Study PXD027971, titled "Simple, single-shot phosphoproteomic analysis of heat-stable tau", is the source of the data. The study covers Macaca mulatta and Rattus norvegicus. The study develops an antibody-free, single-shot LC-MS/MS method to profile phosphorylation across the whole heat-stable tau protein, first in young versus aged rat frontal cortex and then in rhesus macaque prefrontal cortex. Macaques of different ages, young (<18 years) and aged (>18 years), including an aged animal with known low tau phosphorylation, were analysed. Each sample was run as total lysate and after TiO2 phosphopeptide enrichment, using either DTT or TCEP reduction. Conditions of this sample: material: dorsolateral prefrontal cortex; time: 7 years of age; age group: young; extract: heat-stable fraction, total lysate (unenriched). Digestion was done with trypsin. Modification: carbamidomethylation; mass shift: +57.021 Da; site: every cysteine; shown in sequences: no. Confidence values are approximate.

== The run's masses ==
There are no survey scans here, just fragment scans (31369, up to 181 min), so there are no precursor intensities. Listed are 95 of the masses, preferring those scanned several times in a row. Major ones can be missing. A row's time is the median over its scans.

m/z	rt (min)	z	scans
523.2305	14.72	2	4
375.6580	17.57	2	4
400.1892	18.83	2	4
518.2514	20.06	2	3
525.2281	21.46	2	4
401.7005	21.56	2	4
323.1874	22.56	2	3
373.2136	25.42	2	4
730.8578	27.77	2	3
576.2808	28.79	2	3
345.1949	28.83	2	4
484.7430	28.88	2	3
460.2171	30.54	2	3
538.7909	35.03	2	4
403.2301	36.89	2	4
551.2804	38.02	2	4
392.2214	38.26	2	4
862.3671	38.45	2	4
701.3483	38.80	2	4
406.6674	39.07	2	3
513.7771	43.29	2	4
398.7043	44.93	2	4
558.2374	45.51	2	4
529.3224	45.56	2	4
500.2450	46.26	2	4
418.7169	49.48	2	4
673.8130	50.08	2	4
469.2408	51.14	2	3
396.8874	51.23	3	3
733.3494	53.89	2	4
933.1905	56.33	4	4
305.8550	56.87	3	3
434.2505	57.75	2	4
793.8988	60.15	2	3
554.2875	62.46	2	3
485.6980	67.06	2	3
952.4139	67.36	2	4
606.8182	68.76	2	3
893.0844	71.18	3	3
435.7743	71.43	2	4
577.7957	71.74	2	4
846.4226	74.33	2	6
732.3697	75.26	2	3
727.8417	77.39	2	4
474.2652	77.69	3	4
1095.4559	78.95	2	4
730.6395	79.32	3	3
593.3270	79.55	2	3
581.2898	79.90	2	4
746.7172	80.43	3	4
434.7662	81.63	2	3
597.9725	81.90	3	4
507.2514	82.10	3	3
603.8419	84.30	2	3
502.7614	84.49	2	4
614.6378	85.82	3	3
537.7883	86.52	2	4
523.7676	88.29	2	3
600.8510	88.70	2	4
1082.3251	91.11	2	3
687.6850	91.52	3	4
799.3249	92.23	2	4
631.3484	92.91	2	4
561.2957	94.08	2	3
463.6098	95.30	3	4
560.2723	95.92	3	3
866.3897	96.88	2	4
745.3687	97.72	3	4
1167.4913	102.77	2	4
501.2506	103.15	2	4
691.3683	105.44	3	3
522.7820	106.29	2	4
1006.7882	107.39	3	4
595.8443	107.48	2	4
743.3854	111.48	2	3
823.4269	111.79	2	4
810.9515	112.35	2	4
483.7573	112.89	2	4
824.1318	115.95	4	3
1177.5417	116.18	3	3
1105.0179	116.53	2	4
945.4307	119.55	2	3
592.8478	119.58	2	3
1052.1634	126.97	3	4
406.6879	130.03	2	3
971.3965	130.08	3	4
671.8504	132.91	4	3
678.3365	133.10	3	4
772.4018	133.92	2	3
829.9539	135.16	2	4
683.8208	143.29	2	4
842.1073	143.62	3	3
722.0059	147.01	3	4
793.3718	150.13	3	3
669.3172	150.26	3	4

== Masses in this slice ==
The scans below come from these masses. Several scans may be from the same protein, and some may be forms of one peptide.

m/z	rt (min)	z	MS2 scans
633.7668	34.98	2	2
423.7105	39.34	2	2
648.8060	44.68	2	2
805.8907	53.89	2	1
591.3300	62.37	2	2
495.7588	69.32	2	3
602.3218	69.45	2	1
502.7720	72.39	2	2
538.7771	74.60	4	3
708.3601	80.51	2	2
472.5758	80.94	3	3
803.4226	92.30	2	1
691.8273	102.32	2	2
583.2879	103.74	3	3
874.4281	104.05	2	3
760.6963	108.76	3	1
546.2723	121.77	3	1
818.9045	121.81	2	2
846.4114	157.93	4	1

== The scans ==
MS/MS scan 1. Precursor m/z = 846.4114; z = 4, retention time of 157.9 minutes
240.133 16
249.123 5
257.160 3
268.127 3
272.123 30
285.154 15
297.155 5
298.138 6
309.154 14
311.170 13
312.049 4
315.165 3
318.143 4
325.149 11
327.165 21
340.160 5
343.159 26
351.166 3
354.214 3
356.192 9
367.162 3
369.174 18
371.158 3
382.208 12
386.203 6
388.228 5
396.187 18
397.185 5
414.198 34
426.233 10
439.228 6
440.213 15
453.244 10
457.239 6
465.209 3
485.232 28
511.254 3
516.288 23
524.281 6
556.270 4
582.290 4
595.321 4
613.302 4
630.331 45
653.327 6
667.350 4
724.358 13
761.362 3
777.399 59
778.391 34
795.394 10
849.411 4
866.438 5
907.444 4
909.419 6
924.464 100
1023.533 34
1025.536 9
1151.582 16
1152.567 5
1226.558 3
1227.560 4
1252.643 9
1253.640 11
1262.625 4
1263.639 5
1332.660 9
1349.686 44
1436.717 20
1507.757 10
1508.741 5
What each peak is: 388.228 is y3, 516.288 is y5, 630.331 is y6, 777.399 is y7, 924.464 is y8, 1023.533 is y9, 1151.582 is y10, 1252.643 is y11, 1349.686 is y12, 1436.717 is y13, 1507.757 is y14, 272.123 is b3, 343.159 is b4, 414.198 is b5, 485.232 is b6, 582.290 is b7, 653.327 is b8, 724.358 is b9, 795.394 is b10, 866.438 is b11, 1262.625 is b15, 257.160 is y2-NH3, 613.302 is y6-NH3, 907.444 is y8-NH3, 1332.660 is y12-NH3, 325.149 is b4-H2O, 396.187 is b5-H2O, 315.165 is a4, 386.203 is a5, 457.239 is a6, 240.133 is AAP internal, 249.123 is FT internal, 285.154 is ANV internal, 297.155 is AAGP internal, 309.154 is PTQ-H2O internal, 311.170 is AAAP internal, 327.165 is PTQ internal, 340.160 is PNQ internal, 382.208 is PAAAA internal, 426.233 is PTQV internal, 439.228 is PAAAAG internal, 1253.640 is y11 M+1, 1263.639 is b15 M+1
Sequence: AEAAAAPAAAAGPNQMSFTFASPTQVFFNGANVR
Probability correct: 99%
Not ruled out: none
From: ATP synthase F(1) complex subunit delta, mitochondrial (STK11, F7ERL9)

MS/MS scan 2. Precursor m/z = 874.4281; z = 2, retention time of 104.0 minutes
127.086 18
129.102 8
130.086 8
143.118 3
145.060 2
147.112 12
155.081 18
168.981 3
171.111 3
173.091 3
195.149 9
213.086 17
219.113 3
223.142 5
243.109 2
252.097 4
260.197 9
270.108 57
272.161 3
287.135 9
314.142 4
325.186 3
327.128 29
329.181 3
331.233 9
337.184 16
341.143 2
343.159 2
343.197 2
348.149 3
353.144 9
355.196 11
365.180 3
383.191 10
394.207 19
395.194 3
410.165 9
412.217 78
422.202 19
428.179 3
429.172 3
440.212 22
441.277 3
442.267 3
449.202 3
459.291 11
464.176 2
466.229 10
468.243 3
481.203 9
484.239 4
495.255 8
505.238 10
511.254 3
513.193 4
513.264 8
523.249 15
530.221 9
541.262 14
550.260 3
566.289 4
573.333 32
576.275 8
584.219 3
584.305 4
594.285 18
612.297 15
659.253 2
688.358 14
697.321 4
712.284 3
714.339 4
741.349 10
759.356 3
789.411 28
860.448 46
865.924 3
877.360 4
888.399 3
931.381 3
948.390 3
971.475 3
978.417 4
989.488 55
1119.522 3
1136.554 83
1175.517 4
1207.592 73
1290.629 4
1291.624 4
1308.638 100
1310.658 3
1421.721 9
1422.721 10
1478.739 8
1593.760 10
What each peak is: 147.112 is y1, 260.197 is y2, 331.233 is y3, 459.291 is y4, 573.333 is y5, 688.358 is y6, 789.411 is y7, 860.448 is y8, 989.488 is y9, 1136.554 is y10, 1207.592 is y11, 1308.638 is y12, 1421.721 is y13, 1478.739 is y14, 1593.760 is y15, 155.081 is b2, 270.108 is b3, 327.128 is b4, 440.212 is b5, 541.262 is b6, 612.297 is b7, 759.356 is b8, 888.399 is b9, 1175.517 is b12, 129.102 is y1-H2O, 130.086 is y1-NH3, 441.277 is y4-H2O, 442.267 is y4-NH3, 971.475 is y9-H2O, 1119.522 is y10-NH3, 1290.629 is y12-H2O, 1291.624 is y12-NH3, 252.097 is b3-H2O, 422.202 is b5-H2O, 523.249 is b6-H2O, 594.285 is b7-H2O, 741.349 is b8-H2O, 127.086 is a2, 412.217 is a5, 513.264 is a6, 584.305 is a7, 143.118 is GL-CO internal, 171.111 is GL internal, 173.091 is TA internal, 213.086 is PD internal, 219.113 is AF internal, 243.109 is NQ internal, 272.161 is GLT internal, 314.142 is NQA internal, 343.197 is GLTA internal, 383.191 is PDGL internal, 429.172 is DNQA internal, 449.202 is TAFE internal, 484.239 is PDGLT internal, 1422.721 is y13 M+1
Sequence: GPDGLTAFEATDNQAIK
Probability correct: 99%
Not ruled out: none
From: Myotrophin (MTPN, F7H568)

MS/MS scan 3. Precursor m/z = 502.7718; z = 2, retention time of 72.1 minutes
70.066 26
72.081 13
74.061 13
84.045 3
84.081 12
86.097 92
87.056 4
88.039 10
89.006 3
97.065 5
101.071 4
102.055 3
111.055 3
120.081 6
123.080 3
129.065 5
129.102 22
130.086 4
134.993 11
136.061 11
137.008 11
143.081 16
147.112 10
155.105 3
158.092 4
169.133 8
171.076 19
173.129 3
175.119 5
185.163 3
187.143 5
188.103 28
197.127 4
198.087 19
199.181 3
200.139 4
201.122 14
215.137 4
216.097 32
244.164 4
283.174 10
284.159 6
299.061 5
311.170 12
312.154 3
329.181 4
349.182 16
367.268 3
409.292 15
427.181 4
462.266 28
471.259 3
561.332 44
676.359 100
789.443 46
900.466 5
What each peak is: 175.119 is y1, 349.182 is y3, 462.266 is y4, 561.332 is y5, 676.359 is y6, 789.443 is y7, 216.097 is b2, 329.181 is b3, 158.092 is y1-NH3, 198.087 is b2-H2O, 311.170 is b3-H2O, 312.154 is b3-NH3, 427.181 is b4-NH3, 87.056 is a1, 188.103 is a2, 173.129 is LS-CO internal, 187.143 is TI-CO internal, 197.127 is TI-H2O internal, 201.122 is LS internal, 215.137 is TI internal, 72.081 is Imm-V, 74.061 is Imm-T, 86.097 is Imm-L/I, 88.039 is Imm-D
Sequence: NTIDVLSSR
Probability correct: 99%
Not ruled out: none
From: BTB/POZ domain-containing protein 8 (C1H1orf146, A0A5F8A6B3)

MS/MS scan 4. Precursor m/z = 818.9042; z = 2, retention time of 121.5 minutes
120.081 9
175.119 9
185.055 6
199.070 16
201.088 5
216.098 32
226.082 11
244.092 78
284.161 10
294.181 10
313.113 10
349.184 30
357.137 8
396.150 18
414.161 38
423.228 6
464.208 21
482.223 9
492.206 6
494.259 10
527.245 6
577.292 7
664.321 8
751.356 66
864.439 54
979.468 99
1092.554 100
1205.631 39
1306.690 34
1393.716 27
What each peak is: 175.119 is y1, 349.184 is y3, 464.208 is y4, 577.292 is y5, 664.321 is y6, 751.356 is y7, 864.439 is y8, 979.468 is y9, 1092.554 is y10, 1205.631 is y11, 1306.690 is y12, 1393.716 is y13, 244.092 is b2, 226.082 is b2-H2O, 313.113 is b3-H2O, 414.161 is b4-H2O, 527.245 is b5-H2O, 216.098 is a2
Sequence: NESTLLDLSSIDSSR
Probability correct: 99%
Not ruled out: none
From: BTB/POZ domain-containing protein 8 (C1H1orf146, A0A5F8A6B3)

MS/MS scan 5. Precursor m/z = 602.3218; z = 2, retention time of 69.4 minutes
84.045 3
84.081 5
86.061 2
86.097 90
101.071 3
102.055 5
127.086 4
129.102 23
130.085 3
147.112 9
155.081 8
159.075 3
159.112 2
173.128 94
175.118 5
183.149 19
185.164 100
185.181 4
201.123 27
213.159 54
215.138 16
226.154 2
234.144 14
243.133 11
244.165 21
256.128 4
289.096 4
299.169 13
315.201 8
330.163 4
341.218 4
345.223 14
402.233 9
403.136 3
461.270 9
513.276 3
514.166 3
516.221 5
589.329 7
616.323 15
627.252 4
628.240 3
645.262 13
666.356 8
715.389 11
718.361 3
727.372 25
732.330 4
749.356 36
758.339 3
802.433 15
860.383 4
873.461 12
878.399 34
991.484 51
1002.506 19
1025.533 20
What each peak is: 147.112 is y1, 234.144 is y2, 461.270 is y4, 589.329 is y5, 749.356 is y6, 878.399 is y7, 991.484 is y8, 213.159 is b2, 129.102 is y1-H2O, 130.085 is y1-NH3, 732.330 is y6-NH3, 860.383 is y7-H2O, 185.164 is a2, 173.128 is IS-CO internal, 201.123 is IS internal, 215.138 is LE-CO internal, 243.133 is LE internal, 289.096 is CQ internal, 403.136 is CQN internal, 516.221 is CQNI internal, 84.045 is Imm-E-H2O, 84.081 is Imm-K-NH3, 86.097 is Imm-L/I, 101.071 is Imm-Q, 102.055 is Imm-E
Sequence: LVLECQNISK
Probability correct: 99%
Not ruled out: none
From: BTB/POZ domain-containing protein 8 (C1H1orf146, A0A5F8A6B3)

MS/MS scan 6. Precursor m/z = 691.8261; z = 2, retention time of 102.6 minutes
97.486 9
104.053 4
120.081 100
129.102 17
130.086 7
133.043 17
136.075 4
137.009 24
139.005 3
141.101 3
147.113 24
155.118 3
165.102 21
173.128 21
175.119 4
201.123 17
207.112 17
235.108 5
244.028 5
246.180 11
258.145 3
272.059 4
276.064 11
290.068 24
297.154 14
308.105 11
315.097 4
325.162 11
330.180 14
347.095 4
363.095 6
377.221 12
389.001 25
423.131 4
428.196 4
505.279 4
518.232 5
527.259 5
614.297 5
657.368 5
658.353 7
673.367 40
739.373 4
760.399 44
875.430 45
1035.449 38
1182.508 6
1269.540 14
What each peak is: 147.113 is y1, 246.180 is y2, 377.221 is y3, 505.279 is y4, 673.367 is y6, 760.399 is y7, 875.430 is y8, 1035.449 is y9, 518.232 is y9++, 1182.508 is y10, 1269.540 is y11, 201.123 is b2, 129.102 is y1-H2O, 130.086 is y1-NH3, 330.180 is b3-H2O, 173.128 is a2, 207.112 is SF-CO internal, 235.108 is SF internal, 276.064 is CD internal, 297.154 is PAQ internal, 308.105 is FC internal, 363.095 is CDS internal, 423.131 is FCD internal, 428.196 is PAQM internal, 527.259 is PAQMV internal, 104.053 is Imm-M, 120.081 is Imm-F, 133.043 is Imm-C(cam)
Sequence: LSFCDSPAQMVK
Probability correct: 99%
Not ruled out: none
From: BTB/POZ domain-containing protein 8 (C1H1orf146, A0A5F8A6B3)

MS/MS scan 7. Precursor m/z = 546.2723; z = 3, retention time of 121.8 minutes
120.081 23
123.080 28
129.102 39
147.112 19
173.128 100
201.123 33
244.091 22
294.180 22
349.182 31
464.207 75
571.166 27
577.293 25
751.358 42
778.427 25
The same neutral mass as scan 4, at another charge and at about the same time. The peaks in common include scan 4's b2, y3, y4, y5 and y7.
What each peak is: 349.182 is y3, 464.207 is y4, 577.293 is y5, 751.358 is y7, 244.091 is b2
Sequence: NESTLLDLSSIDSSR
Probability correct: 90%
Not ruled out: none
From: BTB/POZ domain-containing protein 8 (C1H1orf146, A0A5F8A6B3)

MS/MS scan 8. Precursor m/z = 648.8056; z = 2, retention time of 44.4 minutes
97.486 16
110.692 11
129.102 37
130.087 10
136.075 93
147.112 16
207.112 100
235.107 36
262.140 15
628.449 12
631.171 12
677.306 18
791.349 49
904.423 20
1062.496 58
What each peak is: 147.112 is y1, 262.140 is y2, 677.306 is y6, 791.349 is y7, 904.423 is y8, 1062.496 is y10, 235.107 is b2, 129.102 is y1-H2O, 130.087 is y1-NH3, 207.112 is a2, 136.075 is Imm-Y
Sequence: AYGTLNSAQEDK
Probability correct: 99%
Not ruled out: none
From: BTB/POZ domain-containing protein 8 (C1H1orf146, A0A5F8A6B3)

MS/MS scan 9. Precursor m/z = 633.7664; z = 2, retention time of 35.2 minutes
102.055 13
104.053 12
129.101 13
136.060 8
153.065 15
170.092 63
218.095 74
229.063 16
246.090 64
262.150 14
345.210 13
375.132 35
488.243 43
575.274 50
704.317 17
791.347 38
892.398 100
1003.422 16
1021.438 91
What each peak is: 262.150 is y2, 488.243 is y4, 575.274 is y5, 704.317 is y6, 791.347 is y7, 892.398 is y8, 1021.438 is y9, 246.090 is b2, 375.132 is b3, 1003.422 is y9-H2O, 229.063 is b2-NH3, 218.095 is a2, 102.055 is Imm-E, 104.053 is Imm-M
Sequence: NMETSESPESR
Probability correct: 99%
Not ruled out: none
From: BTB/POZ domain-containing protein 8 (C1H1orf146, A0A5F8A6B3)

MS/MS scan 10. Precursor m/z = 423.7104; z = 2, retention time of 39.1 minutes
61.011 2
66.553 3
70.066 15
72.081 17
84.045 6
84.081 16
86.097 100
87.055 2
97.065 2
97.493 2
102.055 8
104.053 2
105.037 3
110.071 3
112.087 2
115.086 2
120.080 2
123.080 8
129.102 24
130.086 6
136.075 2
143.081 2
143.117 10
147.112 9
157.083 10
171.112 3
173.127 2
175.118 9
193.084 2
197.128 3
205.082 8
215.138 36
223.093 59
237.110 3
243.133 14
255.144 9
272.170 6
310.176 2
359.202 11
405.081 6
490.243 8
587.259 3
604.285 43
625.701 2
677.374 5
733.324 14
What each peak is: 175.118 is y1, 272.170 is y2, 359.202 is y3, 490.243 is y4, 604.285 is y5, 733.324 is y6, 243.133 is b2, 255.144 is y2-NH3, 237.110 is y4-NH3++, 587.259 is y5-NH3, 215.138 is a2, 70.066 is Imm-P, 84.045 is Imm-E-H2O, 86.097 is Imm-L/I, 87.055 is Imm-N, 102.055 is Imm-E, 104.053 is Imm-M, 112.087 is Imm-R-NH3
Sequence: LENMSPR
Probability correct: 99%
Not ruled out: none
From: BTB/POZ domain-containing protein 8 (C1H1orf146, A0A5F8A6B3)

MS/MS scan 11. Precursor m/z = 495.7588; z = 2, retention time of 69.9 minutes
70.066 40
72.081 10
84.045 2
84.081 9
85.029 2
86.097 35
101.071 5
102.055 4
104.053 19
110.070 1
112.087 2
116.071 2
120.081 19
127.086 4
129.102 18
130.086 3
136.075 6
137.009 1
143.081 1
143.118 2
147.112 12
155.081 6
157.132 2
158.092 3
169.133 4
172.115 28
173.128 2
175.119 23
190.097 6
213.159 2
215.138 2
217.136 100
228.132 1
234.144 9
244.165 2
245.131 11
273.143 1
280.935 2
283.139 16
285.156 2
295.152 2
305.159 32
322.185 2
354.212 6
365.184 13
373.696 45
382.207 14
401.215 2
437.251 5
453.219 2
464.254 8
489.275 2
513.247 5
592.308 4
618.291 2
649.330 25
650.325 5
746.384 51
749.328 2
What each peak is: 147.112 is y1, 234.144 is y2, 365.184 is y3, 464.254 is y4, 592.308 is y5, 649.330 is y6, 746.384 is y7, 373.696 is y7++, 245.131 is b2, 129.102 is y1-H2O, 130.086 is y1-NH3, 217.136 is a2, 127.086 is PG-CO internal, 155.081 is PG internal, 228.132 is QV internal, 283.139 is PGQ internal, 285.156 is GQV internal, 382.207 is PGQV internal, 513.247 is PGQVM internal, 70.066 is Imm-P, 72.081 is Imm-V, 84.045 is Imm-Q-NH3, 84.081 is Imm-K-NH3, 86.097 is Imm-L/I, 101.071 is Imm-Q, 104.053 is Imm-M
Sequence: MLPGQVMSK
Probability correct: 99%
Not ruled out: none
From: BTB/POZ domain-containing protein 8 (C1H1orf146, A0A5F8A6B3)

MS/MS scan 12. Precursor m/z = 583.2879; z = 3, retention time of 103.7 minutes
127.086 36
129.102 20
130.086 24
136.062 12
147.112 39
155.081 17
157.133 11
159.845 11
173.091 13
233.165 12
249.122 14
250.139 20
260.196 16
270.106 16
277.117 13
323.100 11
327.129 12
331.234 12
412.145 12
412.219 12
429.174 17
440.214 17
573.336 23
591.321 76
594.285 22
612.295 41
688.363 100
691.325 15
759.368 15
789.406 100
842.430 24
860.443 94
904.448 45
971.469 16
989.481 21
Same neutral mass as scan 2, in a different charge state and at about the same time. Recurring here: that scan's y1, y2, y3, y5, y6, y7, y8 and y9.
What each peak is: 147.112 is y1, 260.196 is y2, 331.234 is y3, 573.336 is y5, 688.363 is y6, 789.406 is y7, 860.443 is y8, 989.481 is y9, 155.081 is b2, 270.106 is b3, 327.129 is b4, 440.214 is b5, 612.295 is b7, 759.368 is b8, 129.102 is y1-H2O, 130.086 is y1-NH3, 842.430 is y8-H2O, 971.469 is y9-H2O, 594.285 is b7-H2O, 127.086 is a2, 412.219 is a5, 173.091 is TA internal, 249.122 is FE-CO internal, 277.117 is FE internal, 429.174 is DNQA internal
Sequence: GPDGLTAFEATDNQAIK
Probability correct: 99%
Not ruled out: none
From: Myotrophin (MTPN, F7H568)

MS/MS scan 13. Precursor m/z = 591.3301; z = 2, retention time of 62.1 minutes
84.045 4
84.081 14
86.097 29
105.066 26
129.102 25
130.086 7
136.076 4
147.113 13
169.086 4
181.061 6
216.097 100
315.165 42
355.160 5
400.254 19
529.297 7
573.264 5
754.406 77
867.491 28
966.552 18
What each peak is: 147.113 is y1, 400.254 is y4, 529.297 is y5, 754.406 is y7, 867.491 is y8, 966.552 is y9, 216.097 is b2, 315.165 is b3, 129.102 is y1-H2O, 130.086 is y1-NH3, 355.160 is PQE internal, 84.045 is Imm-E-H2O, 84.081 is Imm-K-NH3, 86.097 is Imm-L/I
Sequence: SQVLPQEGPVK
Probability correct: 99%
Not ruled out: none
From: BTB/POZ domain-containing protein 8 (C1H1orf146, A0A5F8A6B3)

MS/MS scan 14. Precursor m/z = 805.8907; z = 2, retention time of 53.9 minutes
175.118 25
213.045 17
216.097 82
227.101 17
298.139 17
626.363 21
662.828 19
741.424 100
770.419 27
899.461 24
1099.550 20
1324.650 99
What each peak is: 175.118 is y1, 626.363 is y6, 770.419 is y8, 899.461 is y9, 1324.650 is y13, 662.828 is y13++, 216.097 is b2, 227.101 is PE internal, 298.139 is APE internal
Sequence: NTAPEAQESGPPSGLR
Probability correct: 90%
Not ruled out: none
From: Ankyrin repeat domain 34A (ANKRD34A, G7MG31)

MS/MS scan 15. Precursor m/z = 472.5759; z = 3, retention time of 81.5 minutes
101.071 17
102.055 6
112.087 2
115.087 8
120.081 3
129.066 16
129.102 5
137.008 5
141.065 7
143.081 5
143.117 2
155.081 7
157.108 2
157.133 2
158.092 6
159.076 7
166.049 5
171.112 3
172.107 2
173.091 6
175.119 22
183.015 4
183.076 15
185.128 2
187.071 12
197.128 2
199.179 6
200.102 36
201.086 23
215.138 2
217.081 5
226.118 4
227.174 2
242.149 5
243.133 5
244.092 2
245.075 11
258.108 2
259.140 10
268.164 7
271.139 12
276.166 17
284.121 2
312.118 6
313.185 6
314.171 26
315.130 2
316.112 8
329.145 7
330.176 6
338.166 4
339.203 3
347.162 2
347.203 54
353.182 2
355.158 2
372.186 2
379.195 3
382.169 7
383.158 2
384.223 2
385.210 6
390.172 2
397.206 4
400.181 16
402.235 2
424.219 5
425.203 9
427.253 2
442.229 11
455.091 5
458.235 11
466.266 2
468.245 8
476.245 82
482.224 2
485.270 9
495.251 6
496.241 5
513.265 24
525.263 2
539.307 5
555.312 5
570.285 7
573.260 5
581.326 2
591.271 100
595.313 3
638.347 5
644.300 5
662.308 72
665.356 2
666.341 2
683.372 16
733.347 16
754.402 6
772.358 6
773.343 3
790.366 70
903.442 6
What each peak is: 175.119 is y1, 276.166 is y2, 347.203 is y3, 476.245 is y4, 591.271 is y5, 662.308 is y6, 733.347 is y7, 790.366 is y8, 903.442 is y9, 200.102 is b2, 271.139 is b3, 400.181 is b4, 513.265 is b5, 683.372 is b7, 754.402 is b8, 157.108 is y1-H2O, 158.092 is y1-NH3, 259.140 is y2-NH3, 330.176 is y3-NH3, 458.235 is y4-H2O, 573.260 is y5-H2O, 644.300 is y6-H2O, 772.358 is y8-H2O, 773.343 is y8-NH3, 183.076 is b2-NH3, 382.169 is b4-H2O, 383.158 is b4-NH3, 495.251 is b5-H2O, 496.241 is b5-NH3, 665.356 is b7-H2O, 666.341 is b7-NH3, 172.107 is a2, 372.186 is a4, 485.270 is a5, 115.087 is AA-CO internal, 129.066 is GA internal, 143.081 is AA internal, 143.117 is LG-CO internal, 155.081 is AT-H2O internal, 159.076 is AD-CO internal, 171.112 is LG internal, 173.091 is AT internal, 187.071 is AD internal, 199.179 is LL-CO internal, 201.086 is AE internal, 215.138 is EL-CO internal, 217.081 is DE-CO internal, 227.174 is LL internal, 242.149 is LGA internal, 243.133 is EL internal, 245.075 is DE internal, 258.108 is AAD internal, 313.185 is LGAA internal, 314.171 is AEL internal, 315.130 is GAAD internal, 316.112 is ADE internal, 329.145 is QAE internal, 427.253 is AELL internal, 442.229 is QAEL internal, 101.071 is Imm-Q, 102.055 is Imm-E, 112.087 is Imm-R-NH3
Sequence: AQAELLGAADEATR
Probability correct: 99%
Not ruled out: none
From: ATP synthase F(1) complex subunit delta, mitochondrial (STK11, F7ERL9)

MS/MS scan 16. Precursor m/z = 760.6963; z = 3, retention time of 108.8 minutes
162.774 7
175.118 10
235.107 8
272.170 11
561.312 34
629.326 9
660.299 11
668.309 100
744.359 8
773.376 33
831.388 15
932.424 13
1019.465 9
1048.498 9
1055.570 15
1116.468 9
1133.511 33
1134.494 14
What each peak is: 175.118 is y1, 272.170 is y2, 629.326 is y5, 744.359 is y6, 831.388 is y7, 932.424 is y8, 1019.465 is y9, 1133.511 is y10, 660.299 is b6, 773.376 is b7, 1048.498 is b9, 1116.468 is y10-NH3
Sequence: KQSSNDLFQVNSTSDDEIPR
Probability correct: 99%
Not ruled out: none
From: BTB/POZ domain-containing protein 8 (C1H1orf146, A0A5F8A6B3)

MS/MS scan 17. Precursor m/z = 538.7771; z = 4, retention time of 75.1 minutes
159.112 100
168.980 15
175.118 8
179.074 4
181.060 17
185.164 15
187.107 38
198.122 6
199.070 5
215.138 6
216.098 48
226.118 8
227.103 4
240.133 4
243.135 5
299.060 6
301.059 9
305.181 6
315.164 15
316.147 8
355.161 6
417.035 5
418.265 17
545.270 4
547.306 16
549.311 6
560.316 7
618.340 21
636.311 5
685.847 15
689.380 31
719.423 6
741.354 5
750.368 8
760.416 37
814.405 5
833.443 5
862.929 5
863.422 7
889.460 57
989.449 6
What each peak is: 636.311 is y6, 989.449 is y9, 685.847 is y13++, 750.368 is y14++, 814.405 is y15++, 862.929 is y16++, 216.098 is b2, 315.164 is b3, 741.354 is y14-H2O++, 199.070 is b2-NH3
Sequence: SQVLPQEGPVKESHSTATEK
Probability correct: 90%
Not ruled out: none
From: BTB/POZ domain-containing protein 8 (C1H1orf146, A0A5F8A6B3)
Probable co-eluting peptide: SVEAAAELSAK/2 at m/z 538.28, with 187.107 is b2, 305.181 is y3, 316.147 is b3, 418.265 is y4, 547.306 is y5, 618.340 is y6, 689.380 is y7, 760.416 is y8, 889.460 is y9

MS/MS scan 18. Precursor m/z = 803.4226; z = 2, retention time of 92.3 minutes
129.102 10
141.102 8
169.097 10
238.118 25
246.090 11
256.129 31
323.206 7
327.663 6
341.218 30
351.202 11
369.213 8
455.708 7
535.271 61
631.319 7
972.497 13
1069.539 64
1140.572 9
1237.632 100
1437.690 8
What each peak is: 972.497 is y10, 1069.539 is y11, 535.271 is y11++, 1140.572 is y12, 1237.632 is y13, 169.097 is b2, 256.129 is b3, 369.213 is b4, 238.118 is b3-H2O, 351.202 is b4-H2O, 141.102 is a2, 341.218 is a4
Sequence: APSLPAPPYAGAPGSPR
Probability correct: 90%
Not ruled out: none
From: Ankyrin repeat domain 34A (ANKRD34A, G7MG31)

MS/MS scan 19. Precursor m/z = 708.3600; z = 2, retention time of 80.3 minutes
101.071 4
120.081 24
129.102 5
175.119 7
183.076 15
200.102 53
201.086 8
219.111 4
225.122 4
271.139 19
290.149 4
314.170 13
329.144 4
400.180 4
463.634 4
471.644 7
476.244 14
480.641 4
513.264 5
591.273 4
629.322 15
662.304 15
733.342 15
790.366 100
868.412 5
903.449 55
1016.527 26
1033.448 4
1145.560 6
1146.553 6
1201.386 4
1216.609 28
The same neutral mass as scan 15, at another charge. Shared peaks include scan 15's b5, y1, y4, y5, y6, y7, y8 and y9.
What each peak is: 175.119 is y1, 476.244 is y4, 591.273 is y5, 662.304 is y6, 733.342 is y7, 790.366 is y8, 903.449 is y9, 1016.527 is y10, 1145.560 is y11, 1216.609 is y12, 200.102 is b2, 271.139 is b3, 400.180 is b4, 513.264 is b5, 183.076 is b2-NH3, 201.086 is AE internal, 314.170 is AEL internal, 329.144 is QAE internal, 101.071 is Imm-Q, 1146.553 is y11 M+1
Sequence: AQAELLGAADEATR
Probability correct: 99%
Not ruled out: none
From: ATP synthase F(1) complex subunit delta, mitochondrial (STK11, F7ERL9)

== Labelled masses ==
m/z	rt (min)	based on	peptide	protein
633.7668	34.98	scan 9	NMETSESPESR	C1H1orf146
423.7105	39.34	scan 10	LENMSPR	C1H1orf146
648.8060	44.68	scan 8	AYGTLNSAQEDK	C1H1orf146
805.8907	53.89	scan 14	NTAPEAQESGPPSGLR	ANKRD34A
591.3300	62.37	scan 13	SQVLPQEGPVK	C1H1orf146
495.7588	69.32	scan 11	MLPGQVMSK	C1H1orf146
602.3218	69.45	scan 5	LVLECQNISK	C1H1orf146
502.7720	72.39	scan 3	NTIDVLSSR	C1H1orf146
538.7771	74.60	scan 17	SQVLPQEGPVKESHSTATEK	C1H1orf146
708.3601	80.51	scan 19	AQAELLGAADEATR	STK11
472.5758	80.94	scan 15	AQAELLGAADEATR	STK11
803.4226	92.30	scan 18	APSLPAPPYAGAPGSPR	ANKRD34A
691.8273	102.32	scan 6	LSFCDSPAQMVK	C1H1orf146
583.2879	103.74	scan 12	GPDGLTAFEATDNQAIK	MTPN
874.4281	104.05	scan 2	GPDGLTAFEATDNQAIK	MTPN
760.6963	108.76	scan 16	KQSSNDLFQVNSTSDDEIPR	C1H1orf146
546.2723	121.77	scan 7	NESTLLDLSSIDSSR	C1H1orf146
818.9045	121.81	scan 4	NESTLLDLSSIDSSR	C1H1orf146
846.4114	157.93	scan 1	AEAAAAPAAAAGPNQMSFTFASPTQVFFNGANVR	STK11

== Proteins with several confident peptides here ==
- Scans 1, 15 and 19: 2 peptides of ATP synthase F(1) complex subunit delta, mitochondrial (STK11, F7ERL9). These scans cover residues 23-56 and 137-150 of its 168 residues.
- Scans 3, 4, 5, 6, 7, 8, 9, 10, 11, 13, 16 and 17: 11 peptides of BTB/POZ domain-containing protein 8 (C1H1orf146, A0A5F8A6B3). These scans cover residues 820-826, 933-944, 1112-1120, 1195-1204, 1324-1335, 1385-1395, 1496-1515, 1681-1695, 1708-1716 and 1782-1801 of its 1964 residues.
- Scans 14 and 18: 2 peptides of Ankyrin repeat domain 34A (ANKRD34A, G7MG31). These scans cover residues 315-330 and 447-463 of its 496 residues.